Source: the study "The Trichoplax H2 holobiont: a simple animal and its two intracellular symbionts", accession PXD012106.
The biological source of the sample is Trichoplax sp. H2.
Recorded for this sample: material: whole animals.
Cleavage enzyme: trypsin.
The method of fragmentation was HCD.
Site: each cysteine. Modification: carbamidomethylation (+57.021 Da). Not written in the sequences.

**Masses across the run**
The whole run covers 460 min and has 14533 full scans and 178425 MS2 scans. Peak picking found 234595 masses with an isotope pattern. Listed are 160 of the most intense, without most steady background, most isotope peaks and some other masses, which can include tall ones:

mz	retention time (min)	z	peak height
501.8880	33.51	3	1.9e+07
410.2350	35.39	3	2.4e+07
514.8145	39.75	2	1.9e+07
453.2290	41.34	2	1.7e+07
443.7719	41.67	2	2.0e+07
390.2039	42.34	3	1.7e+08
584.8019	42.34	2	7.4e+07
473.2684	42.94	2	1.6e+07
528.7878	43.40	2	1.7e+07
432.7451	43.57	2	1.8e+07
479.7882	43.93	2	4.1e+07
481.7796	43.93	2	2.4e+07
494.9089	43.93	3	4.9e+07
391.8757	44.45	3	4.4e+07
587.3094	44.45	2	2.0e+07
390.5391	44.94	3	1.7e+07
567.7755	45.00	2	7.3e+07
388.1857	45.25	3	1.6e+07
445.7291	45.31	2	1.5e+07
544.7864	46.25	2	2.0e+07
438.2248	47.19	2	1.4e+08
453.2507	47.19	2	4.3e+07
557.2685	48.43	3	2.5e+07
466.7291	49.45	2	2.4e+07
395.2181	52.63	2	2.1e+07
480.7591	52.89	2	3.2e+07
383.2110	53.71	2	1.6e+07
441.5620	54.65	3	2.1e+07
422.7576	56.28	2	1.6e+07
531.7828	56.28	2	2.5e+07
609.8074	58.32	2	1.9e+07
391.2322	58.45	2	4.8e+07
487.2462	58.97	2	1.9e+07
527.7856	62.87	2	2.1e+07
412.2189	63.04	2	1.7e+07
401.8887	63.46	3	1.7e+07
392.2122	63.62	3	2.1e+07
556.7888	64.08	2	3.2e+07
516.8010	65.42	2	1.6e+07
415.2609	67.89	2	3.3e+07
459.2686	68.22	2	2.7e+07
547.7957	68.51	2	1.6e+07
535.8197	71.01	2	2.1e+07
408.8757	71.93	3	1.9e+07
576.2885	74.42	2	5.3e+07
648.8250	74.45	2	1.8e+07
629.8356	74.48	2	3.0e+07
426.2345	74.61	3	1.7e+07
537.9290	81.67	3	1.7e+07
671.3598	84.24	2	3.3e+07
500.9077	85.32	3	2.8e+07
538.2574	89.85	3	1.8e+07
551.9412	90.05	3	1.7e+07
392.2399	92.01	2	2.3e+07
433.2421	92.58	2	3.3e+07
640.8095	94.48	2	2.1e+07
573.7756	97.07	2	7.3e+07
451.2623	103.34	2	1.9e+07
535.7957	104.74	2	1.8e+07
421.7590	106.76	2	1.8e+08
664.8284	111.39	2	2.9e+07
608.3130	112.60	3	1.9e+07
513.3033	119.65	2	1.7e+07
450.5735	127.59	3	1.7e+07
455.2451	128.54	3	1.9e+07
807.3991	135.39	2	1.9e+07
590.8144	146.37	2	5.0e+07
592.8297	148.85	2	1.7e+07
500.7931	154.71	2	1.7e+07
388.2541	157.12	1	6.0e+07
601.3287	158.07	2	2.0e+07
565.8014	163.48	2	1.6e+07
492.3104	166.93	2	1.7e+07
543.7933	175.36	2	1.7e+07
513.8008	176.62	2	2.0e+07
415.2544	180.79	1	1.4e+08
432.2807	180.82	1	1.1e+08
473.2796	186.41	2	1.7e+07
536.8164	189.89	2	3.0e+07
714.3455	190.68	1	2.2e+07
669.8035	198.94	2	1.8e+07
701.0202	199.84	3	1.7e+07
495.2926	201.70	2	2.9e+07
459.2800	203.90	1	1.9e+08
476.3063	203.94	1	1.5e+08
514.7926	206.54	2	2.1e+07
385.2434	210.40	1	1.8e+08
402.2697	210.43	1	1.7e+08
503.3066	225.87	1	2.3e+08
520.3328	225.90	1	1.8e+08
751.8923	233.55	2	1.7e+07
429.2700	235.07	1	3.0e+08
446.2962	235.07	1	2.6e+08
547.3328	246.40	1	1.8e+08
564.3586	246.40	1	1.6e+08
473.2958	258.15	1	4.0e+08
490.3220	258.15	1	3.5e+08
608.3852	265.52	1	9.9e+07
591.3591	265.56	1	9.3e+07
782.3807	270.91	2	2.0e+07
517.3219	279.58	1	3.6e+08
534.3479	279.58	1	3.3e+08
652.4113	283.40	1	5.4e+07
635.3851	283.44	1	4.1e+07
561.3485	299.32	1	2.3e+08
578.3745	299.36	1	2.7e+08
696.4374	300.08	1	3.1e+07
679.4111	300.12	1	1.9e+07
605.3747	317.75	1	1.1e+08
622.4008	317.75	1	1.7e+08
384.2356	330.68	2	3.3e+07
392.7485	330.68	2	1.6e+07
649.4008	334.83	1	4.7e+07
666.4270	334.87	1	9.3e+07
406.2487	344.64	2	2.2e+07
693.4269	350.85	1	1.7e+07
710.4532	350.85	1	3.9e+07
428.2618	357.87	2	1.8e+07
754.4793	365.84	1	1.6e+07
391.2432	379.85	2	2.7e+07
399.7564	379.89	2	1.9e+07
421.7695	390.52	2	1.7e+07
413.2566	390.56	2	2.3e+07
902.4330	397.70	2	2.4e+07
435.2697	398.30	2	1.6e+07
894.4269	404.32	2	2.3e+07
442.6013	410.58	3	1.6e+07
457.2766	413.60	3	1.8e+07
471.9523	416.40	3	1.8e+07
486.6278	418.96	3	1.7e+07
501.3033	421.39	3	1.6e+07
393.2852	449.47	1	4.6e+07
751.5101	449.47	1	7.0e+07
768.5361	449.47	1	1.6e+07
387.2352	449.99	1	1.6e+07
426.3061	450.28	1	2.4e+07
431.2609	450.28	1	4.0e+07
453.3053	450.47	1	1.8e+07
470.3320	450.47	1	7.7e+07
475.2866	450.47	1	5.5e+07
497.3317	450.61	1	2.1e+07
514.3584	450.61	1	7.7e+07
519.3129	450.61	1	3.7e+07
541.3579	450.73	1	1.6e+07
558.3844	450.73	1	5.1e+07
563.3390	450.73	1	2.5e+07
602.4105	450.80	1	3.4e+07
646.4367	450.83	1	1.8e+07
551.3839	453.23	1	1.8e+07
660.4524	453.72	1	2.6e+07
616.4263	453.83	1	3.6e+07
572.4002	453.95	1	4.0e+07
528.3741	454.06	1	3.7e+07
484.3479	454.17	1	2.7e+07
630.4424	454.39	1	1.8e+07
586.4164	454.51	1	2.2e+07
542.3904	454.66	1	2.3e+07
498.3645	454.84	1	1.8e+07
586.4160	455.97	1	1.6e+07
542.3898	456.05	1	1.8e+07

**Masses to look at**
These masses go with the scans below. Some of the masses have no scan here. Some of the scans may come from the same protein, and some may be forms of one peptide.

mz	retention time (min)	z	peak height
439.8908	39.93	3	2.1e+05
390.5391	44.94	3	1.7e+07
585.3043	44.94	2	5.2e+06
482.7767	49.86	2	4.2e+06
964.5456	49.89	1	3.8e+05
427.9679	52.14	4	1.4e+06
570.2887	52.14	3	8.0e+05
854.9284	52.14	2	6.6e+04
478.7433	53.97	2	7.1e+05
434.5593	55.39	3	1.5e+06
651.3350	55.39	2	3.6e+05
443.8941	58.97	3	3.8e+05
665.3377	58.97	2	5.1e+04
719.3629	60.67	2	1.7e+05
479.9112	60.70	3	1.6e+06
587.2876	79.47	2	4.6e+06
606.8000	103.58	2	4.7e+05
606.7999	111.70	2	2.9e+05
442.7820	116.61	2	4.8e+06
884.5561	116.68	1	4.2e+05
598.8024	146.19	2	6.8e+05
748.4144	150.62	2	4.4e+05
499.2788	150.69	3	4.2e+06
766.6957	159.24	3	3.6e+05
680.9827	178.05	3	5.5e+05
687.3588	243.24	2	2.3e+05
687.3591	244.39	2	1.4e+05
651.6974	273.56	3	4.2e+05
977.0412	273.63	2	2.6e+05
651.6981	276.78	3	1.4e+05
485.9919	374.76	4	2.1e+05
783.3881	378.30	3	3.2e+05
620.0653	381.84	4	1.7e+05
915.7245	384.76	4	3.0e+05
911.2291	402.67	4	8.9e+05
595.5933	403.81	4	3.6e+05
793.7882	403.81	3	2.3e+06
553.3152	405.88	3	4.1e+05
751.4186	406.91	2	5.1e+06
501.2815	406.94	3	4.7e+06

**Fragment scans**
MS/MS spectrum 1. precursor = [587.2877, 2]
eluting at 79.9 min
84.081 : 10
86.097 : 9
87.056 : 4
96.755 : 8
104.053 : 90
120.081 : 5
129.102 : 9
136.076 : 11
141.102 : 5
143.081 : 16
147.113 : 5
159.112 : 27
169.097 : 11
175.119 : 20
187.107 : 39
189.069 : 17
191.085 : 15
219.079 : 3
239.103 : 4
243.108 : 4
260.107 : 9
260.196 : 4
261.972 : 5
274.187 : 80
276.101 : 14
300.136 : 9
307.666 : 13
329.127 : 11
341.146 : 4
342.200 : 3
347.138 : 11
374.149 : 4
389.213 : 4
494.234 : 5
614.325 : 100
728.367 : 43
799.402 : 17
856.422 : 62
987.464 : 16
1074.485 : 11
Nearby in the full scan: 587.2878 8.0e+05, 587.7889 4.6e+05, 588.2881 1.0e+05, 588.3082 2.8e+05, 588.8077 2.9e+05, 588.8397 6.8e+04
Peptide: VSMGANPQDVR
Confidence: firm, 99%
Fragment ions: y1 175.119, y2 274.187, y3 389.213, y5 614.325, y5++ 307.666, y6 728.367, y7 799.402, y8 856.422, y9 987.464, y9++ 494.234, b2 187.107, b2-H2O 169.097, b3-H2O 300.136, a2 159.112, int MG 189.069, int SM-CO 191.085, int SM 219.079, int GAN 243.108, int MGA 260.107, int SMG 276.101, int PQD 341.146, int SMGA 347.138, int MGAN 374.149, imm(N) 87.056, imm(M) 104.053

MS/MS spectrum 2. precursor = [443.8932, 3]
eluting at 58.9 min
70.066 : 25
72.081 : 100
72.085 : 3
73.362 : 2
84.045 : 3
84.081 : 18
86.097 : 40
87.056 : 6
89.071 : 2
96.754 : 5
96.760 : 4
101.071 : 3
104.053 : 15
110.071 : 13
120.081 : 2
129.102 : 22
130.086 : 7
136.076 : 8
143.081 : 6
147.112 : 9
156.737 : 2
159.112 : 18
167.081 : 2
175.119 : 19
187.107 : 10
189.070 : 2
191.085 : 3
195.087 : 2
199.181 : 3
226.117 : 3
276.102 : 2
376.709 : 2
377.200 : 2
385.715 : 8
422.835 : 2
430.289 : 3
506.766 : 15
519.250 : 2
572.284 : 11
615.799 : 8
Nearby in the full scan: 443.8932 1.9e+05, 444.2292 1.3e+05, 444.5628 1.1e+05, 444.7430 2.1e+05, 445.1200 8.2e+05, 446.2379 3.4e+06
Compared with scan 1, the neutral mass is about 156.10 Da heavier. Shared peaks include that scan's b2 and y1. Shifted by that mass, divided by the ion's charge: scan 1's y2 to 430.289 (y3 here), y5++ to 385.715 (y6++ here), y9++ to 572.284 (y10++ here).
Peptide: VSMGANPQDVRR
Confidence: good, 95%
Fragment ions: y1 175.119, y3 430.289, y6++ 385.715, y9++ 506.766, y10++ 572.284, y11++ 615.799, b2 187.107, y6-H2O++ 376.709, y6-NH3++ 377.200, a2 159.112, int MG 189.070, int PQ 226.117, int SMG 276.102, imm(P) 70.066, imm(V) 72.081, imm(Q-NH3) 84.045, imm(N) 87.056, imm(Q) 101.071, imm(M) 104.053

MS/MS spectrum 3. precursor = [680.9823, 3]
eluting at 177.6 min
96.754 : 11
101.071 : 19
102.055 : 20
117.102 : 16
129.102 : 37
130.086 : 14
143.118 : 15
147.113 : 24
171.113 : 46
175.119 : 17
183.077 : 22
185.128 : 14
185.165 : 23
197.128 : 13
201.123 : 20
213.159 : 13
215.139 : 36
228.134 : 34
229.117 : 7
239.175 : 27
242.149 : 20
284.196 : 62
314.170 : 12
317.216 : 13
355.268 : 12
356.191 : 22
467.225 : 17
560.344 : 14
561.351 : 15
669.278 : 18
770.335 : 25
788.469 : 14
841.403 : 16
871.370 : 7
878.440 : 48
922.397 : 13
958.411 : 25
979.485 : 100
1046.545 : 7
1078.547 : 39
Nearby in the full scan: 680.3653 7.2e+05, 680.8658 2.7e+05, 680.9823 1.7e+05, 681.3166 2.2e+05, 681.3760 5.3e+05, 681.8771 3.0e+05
Peptide: VQQLQEDIESTTSDYER
Confidence: firm, 99%
Fragment ions: y1 175.119, y3 467.225, y5 669.278, y6 770.335, y7 871.370, y8 958.411, b2 228.134, b3 356.191, b7 841.403, imm(Q) 101.071, imm(E) 102.055

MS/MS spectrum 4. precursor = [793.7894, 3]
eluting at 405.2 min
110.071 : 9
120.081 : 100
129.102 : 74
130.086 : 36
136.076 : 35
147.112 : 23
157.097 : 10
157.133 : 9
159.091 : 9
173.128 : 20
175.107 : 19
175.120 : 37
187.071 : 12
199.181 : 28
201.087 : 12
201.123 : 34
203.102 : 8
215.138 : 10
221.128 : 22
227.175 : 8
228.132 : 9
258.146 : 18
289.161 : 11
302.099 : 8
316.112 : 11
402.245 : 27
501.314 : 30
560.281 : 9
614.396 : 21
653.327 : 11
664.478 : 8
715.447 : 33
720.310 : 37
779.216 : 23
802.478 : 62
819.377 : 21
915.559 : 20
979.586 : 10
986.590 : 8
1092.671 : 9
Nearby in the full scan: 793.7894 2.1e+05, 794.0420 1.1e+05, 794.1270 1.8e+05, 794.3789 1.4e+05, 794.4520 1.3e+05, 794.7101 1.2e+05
Peptide: KPLVIIAEDIDGEALSTLVLNR
Confidence: firm, 99%
Fragment ions: y1 175.120, y2 289.161, y3 402.245, y4 501.314, y5 614.396, y6 715.447, y7 802.478, y8 915.559, y9 986.590, b6 664.478, b9 979.586, b10 1092.671, int DGE 302.099, int AED 316.112

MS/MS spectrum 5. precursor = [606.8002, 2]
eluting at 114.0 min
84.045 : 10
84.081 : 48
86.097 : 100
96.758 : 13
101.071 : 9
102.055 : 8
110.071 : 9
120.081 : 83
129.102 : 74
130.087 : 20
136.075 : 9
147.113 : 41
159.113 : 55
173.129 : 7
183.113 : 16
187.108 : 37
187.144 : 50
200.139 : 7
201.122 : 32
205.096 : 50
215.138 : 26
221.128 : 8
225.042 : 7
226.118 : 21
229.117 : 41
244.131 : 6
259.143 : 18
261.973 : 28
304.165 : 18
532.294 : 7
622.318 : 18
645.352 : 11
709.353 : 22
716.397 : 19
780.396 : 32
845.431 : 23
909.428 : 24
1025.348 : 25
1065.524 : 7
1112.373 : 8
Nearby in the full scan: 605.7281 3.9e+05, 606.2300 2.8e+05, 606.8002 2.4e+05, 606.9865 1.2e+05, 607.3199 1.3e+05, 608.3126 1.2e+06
Peptide: FGVEASSQM[Oxidation]IK
Confidence: firm, 99%
Fragment ions: y1 147.113, y5 622.318, y6 709.353, y7 780.396, y8 909.428, y10 1065.524, b2 205.096, b3 304.165, y1-H2O 129.102, y1-NH3 130.087, y6-CH4SO 645.352, y7-CH4SO 716.397, y8-CH4SO 845.431, imm(E-H2O) 84.045, imm(K-NH3) 84.081, imm(L/I) 86.097, imm(Q) 101.071, imm(E) 102.055, imm(F) 120.081

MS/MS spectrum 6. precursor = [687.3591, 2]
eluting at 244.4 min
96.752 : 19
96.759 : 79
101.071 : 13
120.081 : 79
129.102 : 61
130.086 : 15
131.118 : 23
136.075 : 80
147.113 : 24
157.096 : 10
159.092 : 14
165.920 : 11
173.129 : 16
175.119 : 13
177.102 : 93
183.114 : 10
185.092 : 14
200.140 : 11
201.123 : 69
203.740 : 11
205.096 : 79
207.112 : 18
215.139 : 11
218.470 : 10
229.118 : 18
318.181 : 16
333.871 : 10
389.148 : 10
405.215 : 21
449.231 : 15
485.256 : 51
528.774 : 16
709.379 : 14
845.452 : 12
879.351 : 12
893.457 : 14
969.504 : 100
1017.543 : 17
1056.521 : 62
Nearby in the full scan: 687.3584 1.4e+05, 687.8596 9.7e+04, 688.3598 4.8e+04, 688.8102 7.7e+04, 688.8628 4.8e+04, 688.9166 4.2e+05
Peptide: GFISPYFINTSK
Confidence: firm, 99%
Fragment ions: y1 147.113, y4 449.231, y6 709.379, y8 969.504, y8++ 485.256, y9 1056.521, y9++ 528.774, b2 205.096, b3 318.181, b4 405.215, y1-H2O 129.102, y1-NH3 130.086, a2 177.102, int SP-CO 157.096, int IS-CO 173.129, int IS-H2O 183.114, int SP 185.092, int IS 201.123, imm(F) 120.081, imm(Y) 136.075

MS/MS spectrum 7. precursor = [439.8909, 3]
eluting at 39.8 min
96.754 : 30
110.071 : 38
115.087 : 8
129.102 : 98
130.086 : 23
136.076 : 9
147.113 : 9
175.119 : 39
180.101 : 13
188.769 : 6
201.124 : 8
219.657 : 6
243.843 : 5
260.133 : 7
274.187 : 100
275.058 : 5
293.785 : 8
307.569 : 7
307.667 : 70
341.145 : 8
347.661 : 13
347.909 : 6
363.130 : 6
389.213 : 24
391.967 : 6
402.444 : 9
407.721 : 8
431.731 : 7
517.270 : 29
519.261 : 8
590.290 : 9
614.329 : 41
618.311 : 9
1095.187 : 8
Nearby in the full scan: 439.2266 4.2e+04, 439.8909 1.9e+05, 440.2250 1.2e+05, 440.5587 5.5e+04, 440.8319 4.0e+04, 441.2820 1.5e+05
Against scan 1, the neutral mass is about 144.09 Da heavier. The peaks in common include scan 1's y1, y2, y3, y5 and y5++.
Peptide: KVSM[Oxidation]GANPQDVR
Confidence: firm, 99%
Fragment ions: y1 175.119, y2 274.187, y3 389.213, y4 517.270, y5 614.329, y5++ 307.667, b5 519.261, b5++ 260.133, b6 590.290, int PQD 341.145, int SM[Oxidation]GA 363.130

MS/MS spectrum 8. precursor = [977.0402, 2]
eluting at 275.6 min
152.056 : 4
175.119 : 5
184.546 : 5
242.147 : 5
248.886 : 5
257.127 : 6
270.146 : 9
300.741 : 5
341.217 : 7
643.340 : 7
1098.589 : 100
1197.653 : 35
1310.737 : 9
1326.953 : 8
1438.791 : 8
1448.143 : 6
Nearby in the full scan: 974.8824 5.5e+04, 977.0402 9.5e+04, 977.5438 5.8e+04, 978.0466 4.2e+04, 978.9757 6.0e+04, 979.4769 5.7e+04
Peptide: ISSVQQIVPALEIANTNR
Confidence: good, 90%
Fragment ions: y1 175.119, y10 1098.589, y11 1197.653, y12 1310.737, y13 1438.791, b6 643.340, b3-H2O 270.146, int QIV 341.217

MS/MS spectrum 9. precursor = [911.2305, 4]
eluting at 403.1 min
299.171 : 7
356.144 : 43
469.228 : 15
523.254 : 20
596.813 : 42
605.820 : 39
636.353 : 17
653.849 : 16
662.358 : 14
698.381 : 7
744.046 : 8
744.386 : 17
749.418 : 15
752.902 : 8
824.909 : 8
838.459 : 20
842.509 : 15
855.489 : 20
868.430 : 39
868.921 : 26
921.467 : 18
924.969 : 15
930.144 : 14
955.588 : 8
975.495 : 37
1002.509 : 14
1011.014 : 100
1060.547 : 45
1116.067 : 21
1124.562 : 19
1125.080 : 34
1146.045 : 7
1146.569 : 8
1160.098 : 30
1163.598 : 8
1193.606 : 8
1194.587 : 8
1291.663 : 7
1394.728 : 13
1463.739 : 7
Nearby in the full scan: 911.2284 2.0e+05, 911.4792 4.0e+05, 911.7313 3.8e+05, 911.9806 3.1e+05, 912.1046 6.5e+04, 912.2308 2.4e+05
Peptide: QLSKPVTTPEEIAQVATISANGDKEIGDLISSAMK
Confidence: good, 90%
Fragment ions: y5 523.254, y7 749.418, y9 921.467, y11 1163.598, y14 1463.739, y16++ 824.909, y17++ 868.430, y18++ 924.969, y19++ 975.495, y20++ 1011.014, y21++ 1060.547, y22++ 1124.562, y23++ 1160.098, b8 855.489, b11++ 605.820, b12++ 662.358, b13 1394.728, y11-NH3 1146.569, y20-NH3++ 1002.509, y22-NH3++ 1116.067, b8-NH3 838.459, b11-NH3 1193.606, b11-H2O++ 596.813, b12-NH3++ 653.849, b14-H2O++ 752.902, int AQV 299.171, int PEE 356.144, int PEEI 469.228

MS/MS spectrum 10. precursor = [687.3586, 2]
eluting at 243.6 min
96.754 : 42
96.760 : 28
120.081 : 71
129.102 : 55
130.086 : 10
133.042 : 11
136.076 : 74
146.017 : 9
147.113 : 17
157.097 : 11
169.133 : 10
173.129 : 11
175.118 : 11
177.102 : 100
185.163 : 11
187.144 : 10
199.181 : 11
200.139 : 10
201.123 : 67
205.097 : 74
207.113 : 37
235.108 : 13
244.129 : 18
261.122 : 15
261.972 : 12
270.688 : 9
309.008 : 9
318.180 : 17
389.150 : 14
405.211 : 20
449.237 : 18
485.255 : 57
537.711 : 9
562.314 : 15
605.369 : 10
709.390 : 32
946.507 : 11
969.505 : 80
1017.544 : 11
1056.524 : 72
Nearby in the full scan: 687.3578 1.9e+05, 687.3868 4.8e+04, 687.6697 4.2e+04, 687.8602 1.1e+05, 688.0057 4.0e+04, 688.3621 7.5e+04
Same precursor as scan 6. Shared peaks include that scan's b3, b4, y1, y4, y6, y8, y8++ and y9.
Peptide: GFISPYFINTSK
Confidence: firm, 99%
Fragment ions: y1 147.113, y4 449.237, y5 562.314, y6 709.390, y8 969.505, y8++ 485.255, y9 1056.524, b2 205.097, b3 318.180, b4 405.211, y1-H2O 129.102, y1-NH3 130.086, a2 177.102, int IS-CO 173.129, int IS 201.123, int PY 261.122, imm(F) 120.081, imm(Y) 136.076

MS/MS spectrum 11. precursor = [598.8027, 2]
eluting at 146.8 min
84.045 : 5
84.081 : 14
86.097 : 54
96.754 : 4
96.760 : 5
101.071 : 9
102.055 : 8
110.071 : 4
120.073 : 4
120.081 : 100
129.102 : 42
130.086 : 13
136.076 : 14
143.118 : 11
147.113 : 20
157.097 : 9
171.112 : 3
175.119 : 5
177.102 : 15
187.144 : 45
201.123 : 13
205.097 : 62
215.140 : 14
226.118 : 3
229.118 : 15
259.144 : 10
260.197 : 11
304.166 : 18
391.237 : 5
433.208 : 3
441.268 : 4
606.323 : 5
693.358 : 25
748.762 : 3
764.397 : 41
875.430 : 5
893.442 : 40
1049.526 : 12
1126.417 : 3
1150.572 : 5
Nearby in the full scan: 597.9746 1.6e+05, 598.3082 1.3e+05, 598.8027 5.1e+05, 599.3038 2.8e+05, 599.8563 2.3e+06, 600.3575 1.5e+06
Compared with scan 5, this peptide measures about 16.00 Da lighter. The peaks in common include scan 5's b2, b3 and y1. Shifted by that mass: that scan's y5 to 606.323, y6 to 693.358, y7 to 764.397, y8 to 893.442, y10 to 1049.526.
Peptide: FGVEASSQMIK
Confidence: firm, 99%
Fragment ions: y1 147.113, y2 260.197, y3 391.237, y5 606.323, y6 693.358, y7 764.397, y8 893.442, y10 1049.526, b2 205.097, b3 304.166, b4 433.208, y1-H2O 129.102, y1-NH3 130.086, y8-H2O 875.430, a2 177.102, int GV 157.097, int VE-CO 201.123, int VE 229.118, imm(E-H2O) 84.045, imm(K-NH3) 84.081, imm(L/I) 86.097, imm(Q) 101.071, imm(E) 102.055, imm(F) 120.081

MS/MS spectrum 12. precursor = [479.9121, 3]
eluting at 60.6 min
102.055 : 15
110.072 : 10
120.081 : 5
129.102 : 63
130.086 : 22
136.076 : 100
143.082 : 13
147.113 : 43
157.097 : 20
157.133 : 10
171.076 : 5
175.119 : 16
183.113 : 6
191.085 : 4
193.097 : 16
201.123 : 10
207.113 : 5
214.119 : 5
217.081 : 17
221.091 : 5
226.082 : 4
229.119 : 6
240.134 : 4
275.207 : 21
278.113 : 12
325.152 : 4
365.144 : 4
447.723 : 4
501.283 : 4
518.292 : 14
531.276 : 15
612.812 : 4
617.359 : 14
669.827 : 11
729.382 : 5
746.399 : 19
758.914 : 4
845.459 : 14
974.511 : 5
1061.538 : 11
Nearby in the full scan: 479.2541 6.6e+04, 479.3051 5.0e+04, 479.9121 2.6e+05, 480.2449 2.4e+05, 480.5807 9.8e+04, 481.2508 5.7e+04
Peptide: VGGYSEVEVNEKK
Confidence: firm, 99%
Fragment ions: y1 147.113, y2 275.207, y4 518.292, y5 617.359, y6 746.399, y7 845.459, y8 974.511, y9 1061.538, y9++ 531.276, y10++ 612.812, y12++ 669.827, b2 157.097, b3 214.119, y1-NH3 130.086, y6-NH3 729.382, a2 129.102, int GY-CO 193.097, int EV-CO 201.123, int SE 217.081, int GY 221.091, int EV 229.119, int GGY 278.113, int GGYS 365.144, imm(E) 102.055, imm(Y) 136.076

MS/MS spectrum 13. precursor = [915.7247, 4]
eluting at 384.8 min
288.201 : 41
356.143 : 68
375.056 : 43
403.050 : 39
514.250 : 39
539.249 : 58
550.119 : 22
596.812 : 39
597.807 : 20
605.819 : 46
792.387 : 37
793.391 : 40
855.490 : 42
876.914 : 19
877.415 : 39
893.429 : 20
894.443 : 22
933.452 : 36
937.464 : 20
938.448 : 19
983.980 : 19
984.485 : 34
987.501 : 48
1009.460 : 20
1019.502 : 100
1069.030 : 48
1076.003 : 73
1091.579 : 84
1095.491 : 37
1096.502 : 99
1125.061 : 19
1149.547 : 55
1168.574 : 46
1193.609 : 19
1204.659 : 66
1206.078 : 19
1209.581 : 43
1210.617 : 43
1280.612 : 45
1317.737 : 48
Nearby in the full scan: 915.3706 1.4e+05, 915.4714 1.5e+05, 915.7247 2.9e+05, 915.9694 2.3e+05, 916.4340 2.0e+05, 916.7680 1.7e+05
Peptide: QLSKPVTTPEEIAQVATISAN[Deamidated]GDKEIGDLISSAM[Oxidation]K with an M+1 precursor
Confidence: good, 85%
Fragment ions: y5 539.249, y9 937.464, y17++ 876.914, y18++ 933.452, y19++ 983.980, y20++ 1019.502, y21++ 1069.030, y23++ 1168.574, b8 855.490, b11 1210.617, b11++ 605.819, y20-CH4SO++ 987.501, y25-H2O++ 1280.612, b11-NH3 1193.609, b11-H2O++ 596.812, int PEE 356.143, y17++ 13C 877.415, y19++ 13C 984.485

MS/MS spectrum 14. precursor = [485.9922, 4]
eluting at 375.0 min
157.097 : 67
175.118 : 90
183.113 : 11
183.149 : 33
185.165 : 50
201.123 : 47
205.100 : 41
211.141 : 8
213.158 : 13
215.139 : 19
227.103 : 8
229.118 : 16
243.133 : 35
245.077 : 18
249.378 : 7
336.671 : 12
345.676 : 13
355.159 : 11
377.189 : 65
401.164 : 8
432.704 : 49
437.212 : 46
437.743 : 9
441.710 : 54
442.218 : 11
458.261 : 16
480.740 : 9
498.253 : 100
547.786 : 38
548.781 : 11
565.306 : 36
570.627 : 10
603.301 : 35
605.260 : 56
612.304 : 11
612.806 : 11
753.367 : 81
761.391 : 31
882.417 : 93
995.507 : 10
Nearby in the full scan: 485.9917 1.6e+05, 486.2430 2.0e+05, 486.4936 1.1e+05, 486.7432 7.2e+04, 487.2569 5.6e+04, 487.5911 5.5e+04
Peptide: TMKDELEVIEGMKFDR
Confidence: firm, 99%
Fragment ions: y1 175.118, y3 437.212, y4 565.306, y6 753.367, y6++ 377.189, y7 882.417, y7++ 441.710, y8 995.507, y8++ 498.253, y9++ 547.786, y10++ 612.304, b5 605.260, y7-H2O++ 432.704, y10-H2O++ 603.301, a2 205.100, int VI-CO 185.165, int EV-CO 201.123, int VI 213.158, int EL-CO 215.139, int EV 229.118, int EL 243.133, int DE 245.077, y10++ 13C 612.806

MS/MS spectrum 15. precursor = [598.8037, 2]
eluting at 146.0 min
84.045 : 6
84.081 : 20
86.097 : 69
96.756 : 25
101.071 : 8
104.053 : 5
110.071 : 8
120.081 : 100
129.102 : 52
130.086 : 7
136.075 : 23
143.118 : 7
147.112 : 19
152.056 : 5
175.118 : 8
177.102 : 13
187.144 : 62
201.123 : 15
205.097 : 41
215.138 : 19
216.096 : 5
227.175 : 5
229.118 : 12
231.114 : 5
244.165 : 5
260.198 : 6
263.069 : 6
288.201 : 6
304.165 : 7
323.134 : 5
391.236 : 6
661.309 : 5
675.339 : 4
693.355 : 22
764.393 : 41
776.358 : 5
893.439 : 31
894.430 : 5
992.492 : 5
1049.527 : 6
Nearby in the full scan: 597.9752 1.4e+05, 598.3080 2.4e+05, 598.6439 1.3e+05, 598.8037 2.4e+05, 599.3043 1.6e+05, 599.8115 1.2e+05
Same precursor as scan 11. Recurring here: that scan's b3, y1, y2, y3, y6, y7, y8 and y10.
Peptide: FGVEASSQMIK
Confidence: firm, 99%
Fragment ions: y1 147.112, y2 260.198, y3 391.236, y6 693.355, y7 764.393, y8 893.439, y10 1049.527, b2 205.097, b3 304.165, y1-H2O 129.102, y1-NH3 130.086, a2 177.102, int VE-CO 201.123, int SQ 216.096, int VE 229.118, imm(E-H2O) 84.045, imm(K-NH3) 84.081, imm(L/I) 86.097, imm(Q) 101.071, imm(M) 104.053, imm(F) 120.081

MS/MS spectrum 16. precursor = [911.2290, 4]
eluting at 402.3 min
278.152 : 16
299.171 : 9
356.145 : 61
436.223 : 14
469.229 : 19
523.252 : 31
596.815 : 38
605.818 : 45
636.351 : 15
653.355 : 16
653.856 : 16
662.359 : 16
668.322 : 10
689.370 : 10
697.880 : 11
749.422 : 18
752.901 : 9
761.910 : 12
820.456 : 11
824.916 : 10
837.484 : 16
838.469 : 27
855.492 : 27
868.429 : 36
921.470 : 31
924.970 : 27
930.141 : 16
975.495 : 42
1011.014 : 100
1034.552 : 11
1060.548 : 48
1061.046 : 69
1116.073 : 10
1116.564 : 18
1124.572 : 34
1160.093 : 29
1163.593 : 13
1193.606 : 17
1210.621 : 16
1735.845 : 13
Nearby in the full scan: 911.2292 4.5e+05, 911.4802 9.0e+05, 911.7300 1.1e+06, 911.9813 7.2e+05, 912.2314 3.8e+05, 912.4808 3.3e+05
Same precursor as scan 9. The peaks in common include scan 9's y16++, y17++, y18++, y19++, y20++, y21++, y22++ and y23++.
Peptide: QLSKPVTTPEEIAQVATISANGDKEIGDLISSAMK
Confidence: firm, 99%
Fragment ions: y2 278.152, y4 436.223, y5 523.252, y7 749.422, y9 921.470, y10 1034.552, y11 1163.593, y16++ 824.916, y17 1735.845, y17++ 868.429, y18++ 924.970, y19++ 975.495, y20++ 1011.014, y21++ 1060.548, y22++ 1124.572, y23++ 1160.093, b8 855.492, b11 1210.621, b11++ 605.818, b12++ 662.359, b13++ 697.880, b14++ 761.910, y22-NH3++ 1116.073, b8-H2O 837.484, b8-NH3 838.469, b11-NH3 1193.606, b11-H2O++ 596.815, b12-H2O++ 653.355, b13-NH3++ 689.370, b14-H2O++ 752.901, int AQV 299.171, int PEE 356.145, int PEEI 469.229, int PEEIAQ 668.322, b12-H2O++ 13C 653.856, y21++ 13C 1061.046

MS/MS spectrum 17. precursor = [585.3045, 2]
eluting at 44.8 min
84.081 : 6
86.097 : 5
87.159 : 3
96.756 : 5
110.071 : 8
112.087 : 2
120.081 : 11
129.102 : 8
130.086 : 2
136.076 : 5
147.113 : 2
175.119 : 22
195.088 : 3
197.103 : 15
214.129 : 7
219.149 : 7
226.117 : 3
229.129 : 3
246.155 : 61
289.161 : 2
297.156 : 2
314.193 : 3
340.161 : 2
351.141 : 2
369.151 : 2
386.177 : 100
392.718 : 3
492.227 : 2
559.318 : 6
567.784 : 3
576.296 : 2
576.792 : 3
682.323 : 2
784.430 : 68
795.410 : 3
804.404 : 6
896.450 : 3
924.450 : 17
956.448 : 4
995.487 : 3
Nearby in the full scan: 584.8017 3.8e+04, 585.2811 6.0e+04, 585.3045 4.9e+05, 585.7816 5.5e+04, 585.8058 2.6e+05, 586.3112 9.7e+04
Peptide: GRGDPQALEAR
Confidence: firm, 99%
Fragment ions: y1 175.119, y2 246.155, y5 559.318, y7 784.430, y7++ 392.718, b2 214.129, b4 386.177, b7 682.323, b8 795.410, b9 924.450, b10 995.487, y2-NH3 229.129, b2-NH3 197.103, b4-NH3 369.151, a9 896.450, precursor-H2O++ 576.296, precursor-NH3++ 576.792, int PQ 226.117, int PQA 297.156, imm(L/I) 86.097, imm(R-NH3) 112.087

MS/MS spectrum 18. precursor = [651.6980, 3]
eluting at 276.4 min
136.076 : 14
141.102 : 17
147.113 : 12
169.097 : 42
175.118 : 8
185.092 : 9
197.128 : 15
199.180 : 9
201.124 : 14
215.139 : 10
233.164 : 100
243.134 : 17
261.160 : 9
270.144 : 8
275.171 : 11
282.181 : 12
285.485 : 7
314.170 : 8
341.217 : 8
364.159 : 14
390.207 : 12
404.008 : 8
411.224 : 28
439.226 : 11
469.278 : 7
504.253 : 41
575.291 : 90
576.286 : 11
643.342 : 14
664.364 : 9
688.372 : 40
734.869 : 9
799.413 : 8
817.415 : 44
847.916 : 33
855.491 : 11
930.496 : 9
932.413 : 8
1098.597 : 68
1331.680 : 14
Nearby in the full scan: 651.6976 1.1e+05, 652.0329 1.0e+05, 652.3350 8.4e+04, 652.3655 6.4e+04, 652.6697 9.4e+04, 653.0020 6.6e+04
Same neutral mass as scan 8, at another charge. Recurring here: that scan's b6, y1 and y10.
Peptide: ISSVQQIVPALEIANTNR
Confidence: firm, 99%
Fragment ions: y1 175.118, y3 390.207, y4 504.253, y5 575.291, y6 688.372, y7 817.415, y8 930.496, y10 1098.597, b2 201.124, b6 643.342, b8 855.491, y7-H2O 799.413, b3-H2O 270.144, int PA-CO 141.102, int PA 169.097, int VP 197.128, int LE-CO 215.139, int LE 243.134, int PAL 282.181, int ALE 314.170, int QIV 341.217, int PALE 411.224, int VQQI 469.278

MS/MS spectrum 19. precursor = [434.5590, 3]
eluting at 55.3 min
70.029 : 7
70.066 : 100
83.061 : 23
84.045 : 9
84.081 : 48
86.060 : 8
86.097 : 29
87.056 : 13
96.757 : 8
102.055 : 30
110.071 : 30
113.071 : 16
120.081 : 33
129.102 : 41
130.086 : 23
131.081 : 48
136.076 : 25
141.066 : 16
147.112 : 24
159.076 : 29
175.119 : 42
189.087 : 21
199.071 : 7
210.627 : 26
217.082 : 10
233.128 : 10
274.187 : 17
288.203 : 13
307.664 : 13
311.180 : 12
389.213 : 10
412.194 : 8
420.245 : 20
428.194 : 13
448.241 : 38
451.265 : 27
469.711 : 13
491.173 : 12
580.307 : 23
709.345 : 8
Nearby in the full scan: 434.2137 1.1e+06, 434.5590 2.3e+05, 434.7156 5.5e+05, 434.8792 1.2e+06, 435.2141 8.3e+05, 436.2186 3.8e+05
Compared with scan 7, the neutral mass is about 16.00 Da lighter. The peaks in common include that scan's y1, y2, y3 and y5++.
Peptide: KVSMGANPQDVR
Confidence: good, 90%
Fragment ions: y1 175.119, y2 274.187, y3 389.213, y5++ 307.664, imm(P) 70.066, imm(Q-NH3) 84.045, imm(K-NH3) 84.081, imm(N) 87.056

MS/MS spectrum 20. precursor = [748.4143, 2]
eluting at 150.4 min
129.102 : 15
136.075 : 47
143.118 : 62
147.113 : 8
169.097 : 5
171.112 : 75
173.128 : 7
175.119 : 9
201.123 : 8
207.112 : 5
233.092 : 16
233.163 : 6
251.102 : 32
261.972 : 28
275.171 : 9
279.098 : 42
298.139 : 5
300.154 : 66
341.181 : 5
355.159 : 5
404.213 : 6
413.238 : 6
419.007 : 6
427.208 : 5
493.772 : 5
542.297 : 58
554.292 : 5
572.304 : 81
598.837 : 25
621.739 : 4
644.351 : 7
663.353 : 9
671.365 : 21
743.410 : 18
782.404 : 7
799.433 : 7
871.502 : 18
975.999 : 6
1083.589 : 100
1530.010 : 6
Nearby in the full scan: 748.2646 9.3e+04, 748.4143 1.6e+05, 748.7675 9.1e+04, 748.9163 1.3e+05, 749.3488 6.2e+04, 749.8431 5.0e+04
Peptide: GIELPDKVNNIGAR
Confidence: firm, 99%
Fragment ions: y1 175.119, y6 644.351, y7 743.410, y8 871.502, y9++ 493.772, y10 1083.589, y10++ 542.297, y11++ 598.837, y12++ 663.353, b2 171.112, b3 300.154, b4 413.238, a2 143.118, int PDK 341.181, int PDKVN 554.292

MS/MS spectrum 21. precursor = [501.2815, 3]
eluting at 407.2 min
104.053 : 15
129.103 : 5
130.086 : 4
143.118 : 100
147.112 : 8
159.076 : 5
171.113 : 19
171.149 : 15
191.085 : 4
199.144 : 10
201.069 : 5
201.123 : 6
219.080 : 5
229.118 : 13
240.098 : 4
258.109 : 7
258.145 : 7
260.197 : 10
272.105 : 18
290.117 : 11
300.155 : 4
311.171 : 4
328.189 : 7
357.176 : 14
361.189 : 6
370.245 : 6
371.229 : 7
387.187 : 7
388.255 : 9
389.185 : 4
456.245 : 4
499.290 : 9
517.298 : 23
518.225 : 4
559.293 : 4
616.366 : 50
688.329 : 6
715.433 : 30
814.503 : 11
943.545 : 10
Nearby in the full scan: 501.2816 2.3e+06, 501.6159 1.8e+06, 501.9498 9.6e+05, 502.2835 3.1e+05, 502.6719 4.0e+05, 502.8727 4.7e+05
Peptide: GIMSAVEVVVEQLK
Confidence: firm, 99%
Fragment ions: y1 147.112, y2 260.197, y3 388.255, y4 517.298, y5 616.366, y6 715.433, y7 814.503, y8 943.545, b2 171.113, b4 389.185, b6 559.293, b7 688.329, y1-H2O 129.103, y1-NH3 130.086, y3-H2O 370.245, y3-NH3 371.229, y4-H2O 499.290, a2 143.118, a4 361.189, int SA 159.076, int VV-CO 171.149, int MS-CO 191.085, int VV 199.144, int MS-H2O 201.069, int VE-CO 201.123, int MS 219.080, int VE 229.118, int EQ-H2O 240.098, int EQ 258.109, int SAV 258.145, int MSA-H2O 272.105, int MSA 290.117, int AVE 300.155, int VEV 328.189, int VEQ 357.176, int SAVE 387.187, int VVEQ 456.245, imm(M) 104.053

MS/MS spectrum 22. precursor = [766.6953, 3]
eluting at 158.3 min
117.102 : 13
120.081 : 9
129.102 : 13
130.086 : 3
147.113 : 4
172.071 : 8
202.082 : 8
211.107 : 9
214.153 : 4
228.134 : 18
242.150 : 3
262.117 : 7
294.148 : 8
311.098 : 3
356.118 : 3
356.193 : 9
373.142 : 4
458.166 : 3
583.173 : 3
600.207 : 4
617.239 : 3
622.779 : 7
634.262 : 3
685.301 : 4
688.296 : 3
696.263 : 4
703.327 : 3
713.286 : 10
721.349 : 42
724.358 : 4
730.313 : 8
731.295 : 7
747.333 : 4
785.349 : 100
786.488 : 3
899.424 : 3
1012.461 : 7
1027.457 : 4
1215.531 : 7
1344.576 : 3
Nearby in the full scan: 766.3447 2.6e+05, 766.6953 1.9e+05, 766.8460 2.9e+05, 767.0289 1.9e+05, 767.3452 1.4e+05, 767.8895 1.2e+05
Against scan 3, the neutral mass is about 257.14 Da heavier. Recurring here: scan 3's b2 and b3. Shifted by that mass: that scan's y3 to 724.358 (y5 here), y6 to 1027.457 (y8 here), y8 to 1215.531 (y10 here).
Peptide: VQQLQEDIESTTSDYEREK
Confidence: good, 90%
Fragment ions: y1 147.113, y5 724.358, y8 1027.457, y10 1215.531, y11 1344.576, b2 228.134, b3 356.193, y1-H2O 129.102, y1-NH3 130.086, b2-NH3 211.107
Likely also present: GNSNFNIPGSSYM[Oxidation]K (2+, m/z 766.34): b2 172.071, y2 294.148, b4 373.142, y6 688.296, b7 747.333, y7 785.349

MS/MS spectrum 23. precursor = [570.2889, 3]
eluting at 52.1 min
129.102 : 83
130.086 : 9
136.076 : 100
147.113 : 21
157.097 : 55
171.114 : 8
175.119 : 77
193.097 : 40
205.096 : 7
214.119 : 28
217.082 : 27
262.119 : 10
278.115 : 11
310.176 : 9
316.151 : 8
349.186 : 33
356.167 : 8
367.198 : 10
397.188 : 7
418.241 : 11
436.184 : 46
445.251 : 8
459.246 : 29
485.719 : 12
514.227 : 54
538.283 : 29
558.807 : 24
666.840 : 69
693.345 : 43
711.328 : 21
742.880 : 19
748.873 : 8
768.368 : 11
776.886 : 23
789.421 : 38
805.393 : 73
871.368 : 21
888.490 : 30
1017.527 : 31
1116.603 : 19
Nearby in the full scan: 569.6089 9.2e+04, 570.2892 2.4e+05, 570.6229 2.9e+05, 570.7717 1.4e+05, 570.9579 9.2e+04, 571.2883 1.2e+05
Relative to scan 12, the neutral mass is about 271.13 Da heavier. Recurring here: that scan's b2 and b3. Shifted by that mass: that scan's y1 to 418.241 (y3 here), y4 to 789.421 (y6 here), y5 to 888.490 (y7 here), y6 to 1017.527 (y8 here), y7 to 1116.603 (y9 here).
Peptide: VGGYSEVEVNEKKDR
Confidence: firm, 99%
Fragment ions: y1 175.119, y3 418.241, y6 789.421, y7 888.490, y8 1017.527, y9 1116.603, y9++ 558.807, y11++ 666.840, y13++ 776.886, y14++ 805.393, b2 157.097, b3 214.119, y13-NH3++ 768.368, a2 129.102, int SE 217.082, int GGY 278.115, int SEV 316.151, imm(Y) 136.076

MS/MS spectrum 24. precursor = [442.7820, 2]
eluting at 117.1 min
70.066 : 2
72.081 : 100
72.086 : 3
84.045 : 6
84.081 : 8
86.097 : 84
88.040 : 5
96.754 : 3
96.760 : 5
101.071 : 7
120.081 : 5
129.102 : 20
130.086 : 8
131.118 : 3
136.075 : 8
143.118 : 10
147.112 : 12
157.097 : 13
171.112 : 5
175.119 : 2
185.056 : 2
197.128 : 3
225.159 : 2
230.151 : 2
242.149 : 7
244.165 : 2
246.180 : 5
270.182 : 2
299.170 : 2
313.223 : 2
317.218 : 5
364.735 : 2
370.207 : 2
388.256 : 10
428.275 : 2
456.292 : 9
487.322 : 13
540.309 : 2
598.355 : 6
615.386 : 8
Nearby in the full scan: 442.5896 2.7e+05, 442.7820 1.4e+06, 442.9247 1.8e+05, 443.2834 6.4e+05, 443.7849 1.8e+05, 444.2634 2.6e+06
Peptide: VGLQVAAVK
Confidence: firm, 99%
Fragment ions: y1 147.112, y2 246.180, y3 317.218, y4 388.256, y5 487.322, y5++ 244.165, y6 615.386, y7++ 364.735, b2 157.097, b3 270.182, y1-NH3 130.086, y6-NH3 598.355, a2 129.102, int GL-CO 143.118, int GL 171.112, int LQ 242.149, int GLQ 299.170, int QVAA 370.207, imm(V) 72.081, imm(Q-NH3) 84.045, imm(K-NH3) 84.081, imm(L/I) 86.097, imm(Q) 101.071

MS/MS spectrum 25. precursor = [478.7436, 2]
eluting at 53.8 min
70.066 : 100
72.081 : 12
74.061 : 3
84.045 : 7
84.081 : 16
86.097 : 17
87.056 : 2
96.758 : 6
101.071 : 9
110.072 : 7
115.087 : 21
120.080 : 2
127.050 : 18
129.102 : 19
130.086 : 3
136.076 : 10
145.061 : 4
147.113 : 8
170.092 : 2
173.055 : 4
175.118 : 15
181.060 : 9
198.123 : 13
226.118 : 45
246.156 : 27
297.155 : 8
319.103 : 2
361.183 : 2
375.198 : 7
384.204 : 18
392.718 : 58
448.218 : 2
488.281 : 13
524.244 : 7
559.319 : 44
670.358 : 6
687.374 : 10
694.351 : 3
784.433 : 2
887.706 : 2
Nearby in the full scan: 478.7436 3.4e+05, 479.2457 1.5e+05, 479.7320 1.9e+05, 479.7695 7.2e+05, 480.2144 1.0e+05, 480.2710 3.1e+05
Compared with scan 17, the neutral mass is about 213.12 Da lighter. Shared peaks include that scan's y1, y2, y5, y7 and y7++. Shifted by that mass: scan 17's b4 to 173.055 (b2 here).
Peptide: GDPQALEAR
Confidence: firm, 99%
Fragment ions: y1 175.118, y2 246.156, y3 375.198, y4 488.281, y5 559.319, y6 687.374, y7 784.433, y7++ 392.718, b2 173.055, y7-NH3++ 384.204, a2 145.061, int PQ-CO 198.123, int PQ 226.118, int PQA 297.155, imm(P) 70.066, imm(E-H2O) 84.045, imm(L/I) 86.097, imm(Q) 101.071

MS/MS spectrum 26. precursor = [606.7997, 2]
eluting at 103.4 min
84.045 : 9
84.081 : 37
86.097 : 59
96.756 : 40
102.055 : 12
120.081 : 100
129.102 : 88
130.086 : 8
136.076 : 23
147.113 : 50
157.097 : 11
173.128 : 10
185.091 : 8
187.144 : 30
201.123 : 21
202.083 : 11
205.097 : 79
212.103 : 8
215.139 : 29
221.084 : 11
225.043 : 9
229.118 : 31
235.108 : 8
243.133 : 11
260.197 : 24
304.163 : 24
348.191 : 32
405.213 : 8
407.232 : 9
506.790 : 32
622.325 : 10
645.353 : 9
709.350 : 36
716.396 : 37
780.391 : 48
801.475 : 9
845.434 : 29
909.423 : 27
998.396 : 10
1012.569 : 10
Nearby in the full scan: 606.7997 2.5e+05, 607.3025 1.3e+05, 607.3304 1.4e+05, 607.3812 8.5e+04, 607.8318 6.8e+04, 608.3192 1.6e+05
The same precursor as scan 5, but 11 min earlier. Recurring here: scan 5's b2, b3, y1, y5, y6 and y7.
Peptide: FGVEASSQM[Oxidation]IK
Confidence: firm, 99%
Fragment ions: y1 147.113, y2 260.197, y3 407.232, y5 622.325, y6 709.350, y7 780.391, b2 205.097, b3 304.163, y1-H2O 129.102, y1-NH3 130.086, y6-CH4SO 645.353, y7-CH4SO 716.396, y8-CH4SO 845.434, int GV 157.097, int VE-CO 201.123, int VE 229.118, imm(E-H2O) 84.045, imm(K-NH3) 84.081, imm(L/I) 86.097, imm(E) 102.055, imm(F) 120.081

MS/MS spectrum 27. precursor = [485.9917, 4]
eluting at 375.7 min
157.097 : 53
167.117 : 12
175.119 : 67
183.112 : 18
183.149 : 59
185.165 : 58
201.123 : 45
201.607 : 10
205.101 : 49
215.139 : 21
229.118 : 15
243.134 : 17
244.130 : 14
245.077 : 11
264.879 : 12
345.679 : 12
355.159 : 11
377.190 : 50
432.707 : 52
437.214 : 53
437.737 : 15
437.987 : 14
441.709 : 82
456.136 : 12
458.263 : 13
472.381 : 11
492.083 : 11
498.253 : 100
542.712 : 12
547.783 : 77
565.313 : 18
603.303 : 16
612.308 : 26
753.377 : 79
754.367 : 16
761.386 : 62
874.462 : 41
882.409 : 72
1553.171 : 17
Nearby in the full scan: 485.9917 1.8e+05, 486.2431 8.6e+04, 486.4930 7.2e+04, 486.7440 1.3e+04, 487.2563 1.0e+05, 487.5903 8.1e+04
Same precursor as scan 14. Recurring here: scan 14's y4, y6, y6++, y7, y7++, y8++, y9++ and y10++.
Peptide: TMKDELEVIEGMKFDR
Confidence: firm, 99%
Fragment ions: y1 175.119, y3 437.214, y4 565.313, y6 753.377, y6++ 377.190, y7 882.409, y7++ 441.709, y8++ 498.253, y9++ 547.783, y10++ 612.308, y7-H2O++ 432.707, y10-H2O++ 603.303, a2 205.101, int EV-CO 201.123, int EL-CO 215.139, int EV 229.118, int EL 243.134, int KD 244.130, int DE 245.077

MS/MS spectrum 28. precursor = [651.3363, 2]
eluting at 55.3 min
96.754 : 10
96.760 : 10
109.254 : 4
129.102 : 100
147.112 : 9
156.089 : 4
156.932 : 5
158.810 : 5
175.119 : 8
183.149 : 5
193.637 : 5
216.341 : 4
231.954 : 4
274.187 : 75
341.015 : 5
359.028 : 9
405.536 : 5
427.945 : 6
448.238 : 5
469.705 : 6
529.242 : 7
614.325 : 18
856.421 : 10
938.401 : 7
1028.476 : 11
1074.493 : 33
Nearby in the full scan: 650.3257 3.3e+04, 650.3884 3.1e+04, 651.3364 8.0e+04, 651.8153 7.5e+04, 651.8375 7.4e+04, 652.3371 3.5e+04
Relative to scan 7, this peptide measures about 15.99 Da lighter. The peaks in common include that scan's y1, y2 and y5.
Peptide: KVSMGANPQDVR
Confidence: good, 90%
Fragment ions: y1 175.119, y2 274.187, y5 614.325, y8 856.421, y10 1074.493, b10 1028.476, y10-NH3++ 529.242

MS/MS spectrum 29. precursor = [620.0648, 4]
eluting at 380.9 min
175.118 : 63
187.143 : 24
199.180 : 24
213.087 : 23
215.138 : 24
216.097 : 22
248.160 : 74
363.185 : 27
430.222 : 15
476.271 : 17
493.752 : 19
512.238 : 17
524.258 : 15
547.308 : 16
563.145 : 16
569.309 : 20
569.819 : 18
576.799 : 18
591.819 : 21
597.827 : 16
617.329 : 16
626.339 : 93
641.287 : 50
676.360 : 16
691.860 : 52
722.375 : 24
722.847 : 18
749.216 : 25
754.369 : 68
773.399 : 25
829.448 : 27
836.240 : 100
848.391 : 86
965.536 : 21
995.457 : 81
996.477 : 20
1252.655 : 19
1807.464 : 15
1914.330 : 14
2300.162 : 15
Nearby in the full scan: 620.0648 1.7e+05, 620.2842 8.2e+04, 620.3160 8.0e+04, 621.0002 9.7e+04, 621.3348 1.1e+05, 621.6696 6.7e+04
Peptide: KSTLHDIAVATGGMVFGDEAIDTK with an M+1 precursor
Confidence: firm, 99%
Fragment ions: y2 248.160, y3 363.185, y4 476.271, y5 547.308, y6 676.360, y8 848.391, y9 995.457, y22+++ 754.369, b9 965.536, b11++ 569.309, b12++ 597.827, b13++ 626.339, b14++ 691.860, b13-H2O++ 617.329, int TL-CO 187.143, int TL 215.138, int TGG 216.097

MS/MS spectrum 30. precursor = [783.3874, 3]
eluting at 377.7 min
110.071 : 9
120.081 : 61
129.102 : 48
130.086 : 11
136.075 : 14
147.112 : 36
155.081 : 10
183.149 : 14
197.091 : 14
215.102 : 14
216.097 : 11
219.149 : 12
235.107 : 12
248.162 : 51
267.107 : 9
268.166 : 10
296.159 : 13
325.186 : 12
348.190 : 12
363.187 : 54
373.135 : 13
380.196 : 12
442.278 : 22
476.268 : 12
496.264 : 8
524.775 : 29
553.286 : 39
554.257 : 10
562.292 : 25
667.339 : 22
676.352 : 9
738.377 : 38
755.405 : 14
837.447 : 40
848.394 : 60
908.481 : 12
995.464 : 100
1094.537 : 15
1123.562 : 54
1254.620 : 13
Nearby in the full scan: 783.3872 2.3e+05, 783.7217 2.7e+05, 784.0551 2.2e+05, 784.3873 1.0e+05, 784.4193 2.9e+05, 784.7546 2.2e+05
Peptide: STLHDIAVATGGMVFGDEAIDTK
Confidence: firm, 99%
Fragment ions: y1 147.112, y2 248.162, y3 363.187, y4 476.268, y6 676.352, y8 848.394, y9 995.464, y10 1094.537, b5 554.257, b6 667.339, b7 738.377, b8 837.447, b9 908.481, b12 1123.562, b12++ 562.292, b13 1254.620, y1-H2O 129.102, y1-NH3 130.086, b10-H2O++ 496.264, b11-H2O++ 524.775, b12-H2O++ 553.286, int TGG 216.097, int GDEA 373.135, imm(H) 110.071, imm(F) 120.081

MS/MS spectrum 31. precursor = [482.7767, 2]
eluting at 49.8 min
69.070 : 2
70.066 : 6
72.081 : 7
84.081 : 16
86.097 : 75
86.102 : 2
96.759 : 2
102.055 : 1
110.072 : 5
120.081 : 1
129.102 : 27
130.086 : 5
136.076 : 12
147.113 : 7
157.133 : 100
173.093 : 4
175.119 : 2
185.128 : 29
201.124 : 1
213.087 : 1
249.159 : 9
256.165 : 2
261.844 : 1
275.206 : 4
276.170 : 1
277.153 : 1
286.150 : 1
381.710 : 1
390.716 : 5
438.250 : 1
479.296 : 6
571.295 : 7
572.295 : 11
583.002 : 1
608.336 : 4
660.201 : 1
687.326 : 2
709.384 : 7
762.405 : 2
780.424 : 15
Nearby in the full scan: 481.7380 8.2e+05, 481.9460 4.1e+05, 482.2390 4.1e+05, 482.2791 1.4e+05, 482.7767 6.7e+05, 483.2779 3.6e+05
Peptide: AIATEGFKK
Confidence: firm, 99%
Fragment ions: y1 147.113, y2 275.206, y4 479.296, y5 608.336, y6 709.384, y7 780.424, y7++ 390.716, b2 185.128, b3 256.165, y1-H2O 129.102, y1-NH3 130.086, y7-H2O 762.405, y7-H2O++ 381.710, y8-H2O++ 438.250, a2 157.133, int AT 173.093, int FK 276.170, imm(K-NH3) 84.081, imm(L/I) 86.097, imm(E) 102.055, imm(F) 120.081

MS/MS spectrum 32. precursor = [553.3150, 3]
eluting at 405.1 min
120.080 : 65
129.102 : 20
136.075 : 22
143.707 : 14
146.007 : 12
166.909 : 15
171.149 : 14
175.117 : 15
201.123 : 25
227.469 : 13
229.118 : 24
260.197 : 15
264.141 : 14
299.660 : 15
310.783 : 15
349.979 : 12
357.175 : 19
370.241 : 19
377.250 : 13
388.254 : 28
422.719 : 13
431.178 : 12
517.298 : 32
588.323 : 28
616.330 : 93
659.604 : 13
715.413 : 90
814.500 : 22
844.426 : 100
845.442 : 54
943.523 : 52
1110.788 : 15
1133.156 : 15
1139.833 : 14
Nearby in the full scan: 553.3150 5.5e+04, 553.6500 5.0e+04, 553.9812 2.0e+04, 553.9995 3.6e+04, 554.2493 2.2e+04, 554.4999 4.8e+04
Relative to scan 21, this peptide measures about 156.10 Da heavier. Shared peaks include that scan's y2, y3, y4 and y7. Shifted by that mass: that scan's b7 to 844.426 (b8 here).
Peptide: RGIMSAVEVVVEQLK
Confidence: good, 90%
Fragment ions: y2 260.197, y3 388.254, y4 517.298, y7 814.500, b6 616.330, b8 844.426, b8++ 422.719, y1-H2O 129.102, y3-H2O 370.241, b5-H2O++ 264.141, b6-H2O++ 299.660, int VEQ 357.175

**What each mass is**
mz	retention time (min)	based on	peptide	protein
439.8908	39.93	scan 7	KVSM[Oxidation]GANPQDVR	Heat shock protein 60 (B3RR11)
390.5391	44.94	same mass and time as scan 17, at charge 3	GRGDPQALEAR	Heat shock protein 60 (B3RR11)
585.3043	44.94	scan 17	GRGDPQALEAR	Heat shock protein 60 (B3RR11)
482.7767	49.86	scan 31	AIATEGFKK	Heat shock protein 60 (B3RR11)
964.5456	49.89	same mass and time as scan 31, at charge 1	AIATEGFKK	Heat shock protein 60 (B3RR11)
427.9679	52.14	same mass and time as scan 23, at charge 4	VGGYSEVEVNEKKDR	Heat shock protein 60 (B3RR11)
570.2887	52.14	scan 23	VGGYSEVEVNEKKDR	Heat shock protein 60 (B3RR11)
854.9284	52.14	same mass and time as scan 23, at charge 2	VGGYSEVEVNEKKDR	Heat shock protein 60 (B3RR11)
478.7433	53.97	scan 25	GDPQALEAR	Heat shock protein 60 (B3RR11)
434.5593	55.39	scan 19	KVSMGANPQDVR	Heat shock protein 60 (B3RR11)
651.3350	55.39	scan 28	KVSMGANPQDVR	Heat shock protein 60 (B3RR11)
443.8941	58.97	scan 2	VSMGANPQDVRR	Heat shock protein 60 (B3RR11)
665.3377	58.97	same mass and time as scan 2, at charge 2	VSMGANPQDVRR	Heat shock protein 60 (B3RR11)
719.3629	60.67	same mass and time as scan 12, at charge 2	VGGYSEVEVNEKK	Heat shock protein 60 (B3RR11)
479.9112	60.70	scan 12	VGGYSEVEVNEKK	Heat shock protein 60 (B3RR11)
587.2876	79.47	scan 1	VSMGANPQDVR	Heat shock protein 60 (B3RR11)
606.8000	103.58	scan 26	FGVEASSQM[Oxidation]IK	Heat shock protein 60 (B3RR11)
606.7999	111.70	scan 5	FGVEASSQM[Oxidation]IK	Heat shock protein 60 (B3RR11)
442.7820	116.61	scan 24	VGLQVAAVK	Heat shock protein 60 (B3RR11)
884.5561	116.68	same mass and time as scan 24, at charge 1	VGLQVAAVK	Heat shock protein 60 (B3RR11)
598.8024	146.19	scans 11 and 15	FGVEASSQMIK	Heat shock protein 60 (B3RR11)
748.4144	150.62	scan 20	GIELPDKVNNIGAR	Heat shock protein 60 (B3RR11)
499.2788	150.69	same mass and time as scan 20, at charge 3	GIELPDKVNNIGAR	Heat shock protein 60 (B3RR11)
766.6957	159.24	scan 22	VQQLQEDIESTTSDYEREK	Heat shock protein 60 (B3RR11)
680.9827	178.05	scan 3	VQQLQEDIESTTSDYER	Heat shock protein 60 (B3RR11)
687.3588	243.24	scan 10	GFISPYFINTSK	Heat shock protein 60 (B3RR11)
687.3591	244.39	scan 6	GFISPYFINTSK	Heat shock protein 60 (B3RR11)
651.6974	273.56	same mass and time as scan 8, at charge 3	ISSVQQIVPALEIANTNR	Heat shock protein 60 (B3RR11)
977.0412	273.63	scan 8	ISSVQQIVPALEIANTNR	Heat shock protein 60 (B3RR11)
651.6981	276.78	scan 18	ISSVQQIVPALEIANTNR	Heat shock protein 60 (B3RR11)
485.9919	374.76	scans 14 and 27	TMKDELEVIEGMKFDR	Heat shock protein 60 (B3RR11)
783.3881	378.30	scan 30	STLHDIAVATGGMVFGDEAIDTK	Heat shock protein 60 (B3RR11)
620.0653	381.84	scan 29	KSTLHDIAVATGGMVFGDEAIDTK with an M+1 precursor	Heat shock protein 60 (B3RR11)
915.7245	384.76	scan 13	QLSKPVTTPEEIAQVATISAN[Deamidated]GDKEIGDLISSAM[Oxidation]K with an M+1 precursor	Heat shock protein 60 (B3RR11)
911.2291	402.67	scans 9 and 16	QLSKPVTTPEEIAQVATISANGDKEIGDLISSAMK	Heat shock protein 60 (B3RR11)
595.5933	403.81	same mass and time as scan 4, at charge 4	KPLVIIAEDIDGEALSTLVLNR	Heat shock protein 60 (B3RR11)
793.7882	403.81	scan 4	KPLVIIAEDIDGEALSTLVLNR	Heat shock protein 60 (B3RR11)
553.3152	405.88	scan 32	RGIMSAVEVVVEQLK	Heat shock protein 60 (B3RR11)
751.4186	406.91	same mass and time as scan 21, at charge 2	GIMSAVEVVVEQLK	Heat shock protein 60 (B3RR11)
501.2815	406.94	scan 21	GIMSAVEVVVEQLK	Heat shock protein 60 (B3RR11)

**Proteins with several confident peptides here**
- Scans 1, 2, 3, 4, 5, 6, 7, 8, 9, 10, 11, 12, 13, 14, 15, 16, 17, 18, 19, 20, 21, 22, 23, 24, 25, 26, 27, 28, 29, 30, 31 and 32: 22 peptides of Heat shock protein 60 (TRIADDRAFT_54071, B3RR11, Trichoplax adhaerens). These scans cover residues 33-43, 84-97, 123-192, 207-234, 252-291, 294-302, 311-334, 361-390 and 407-421 of its 578 residues.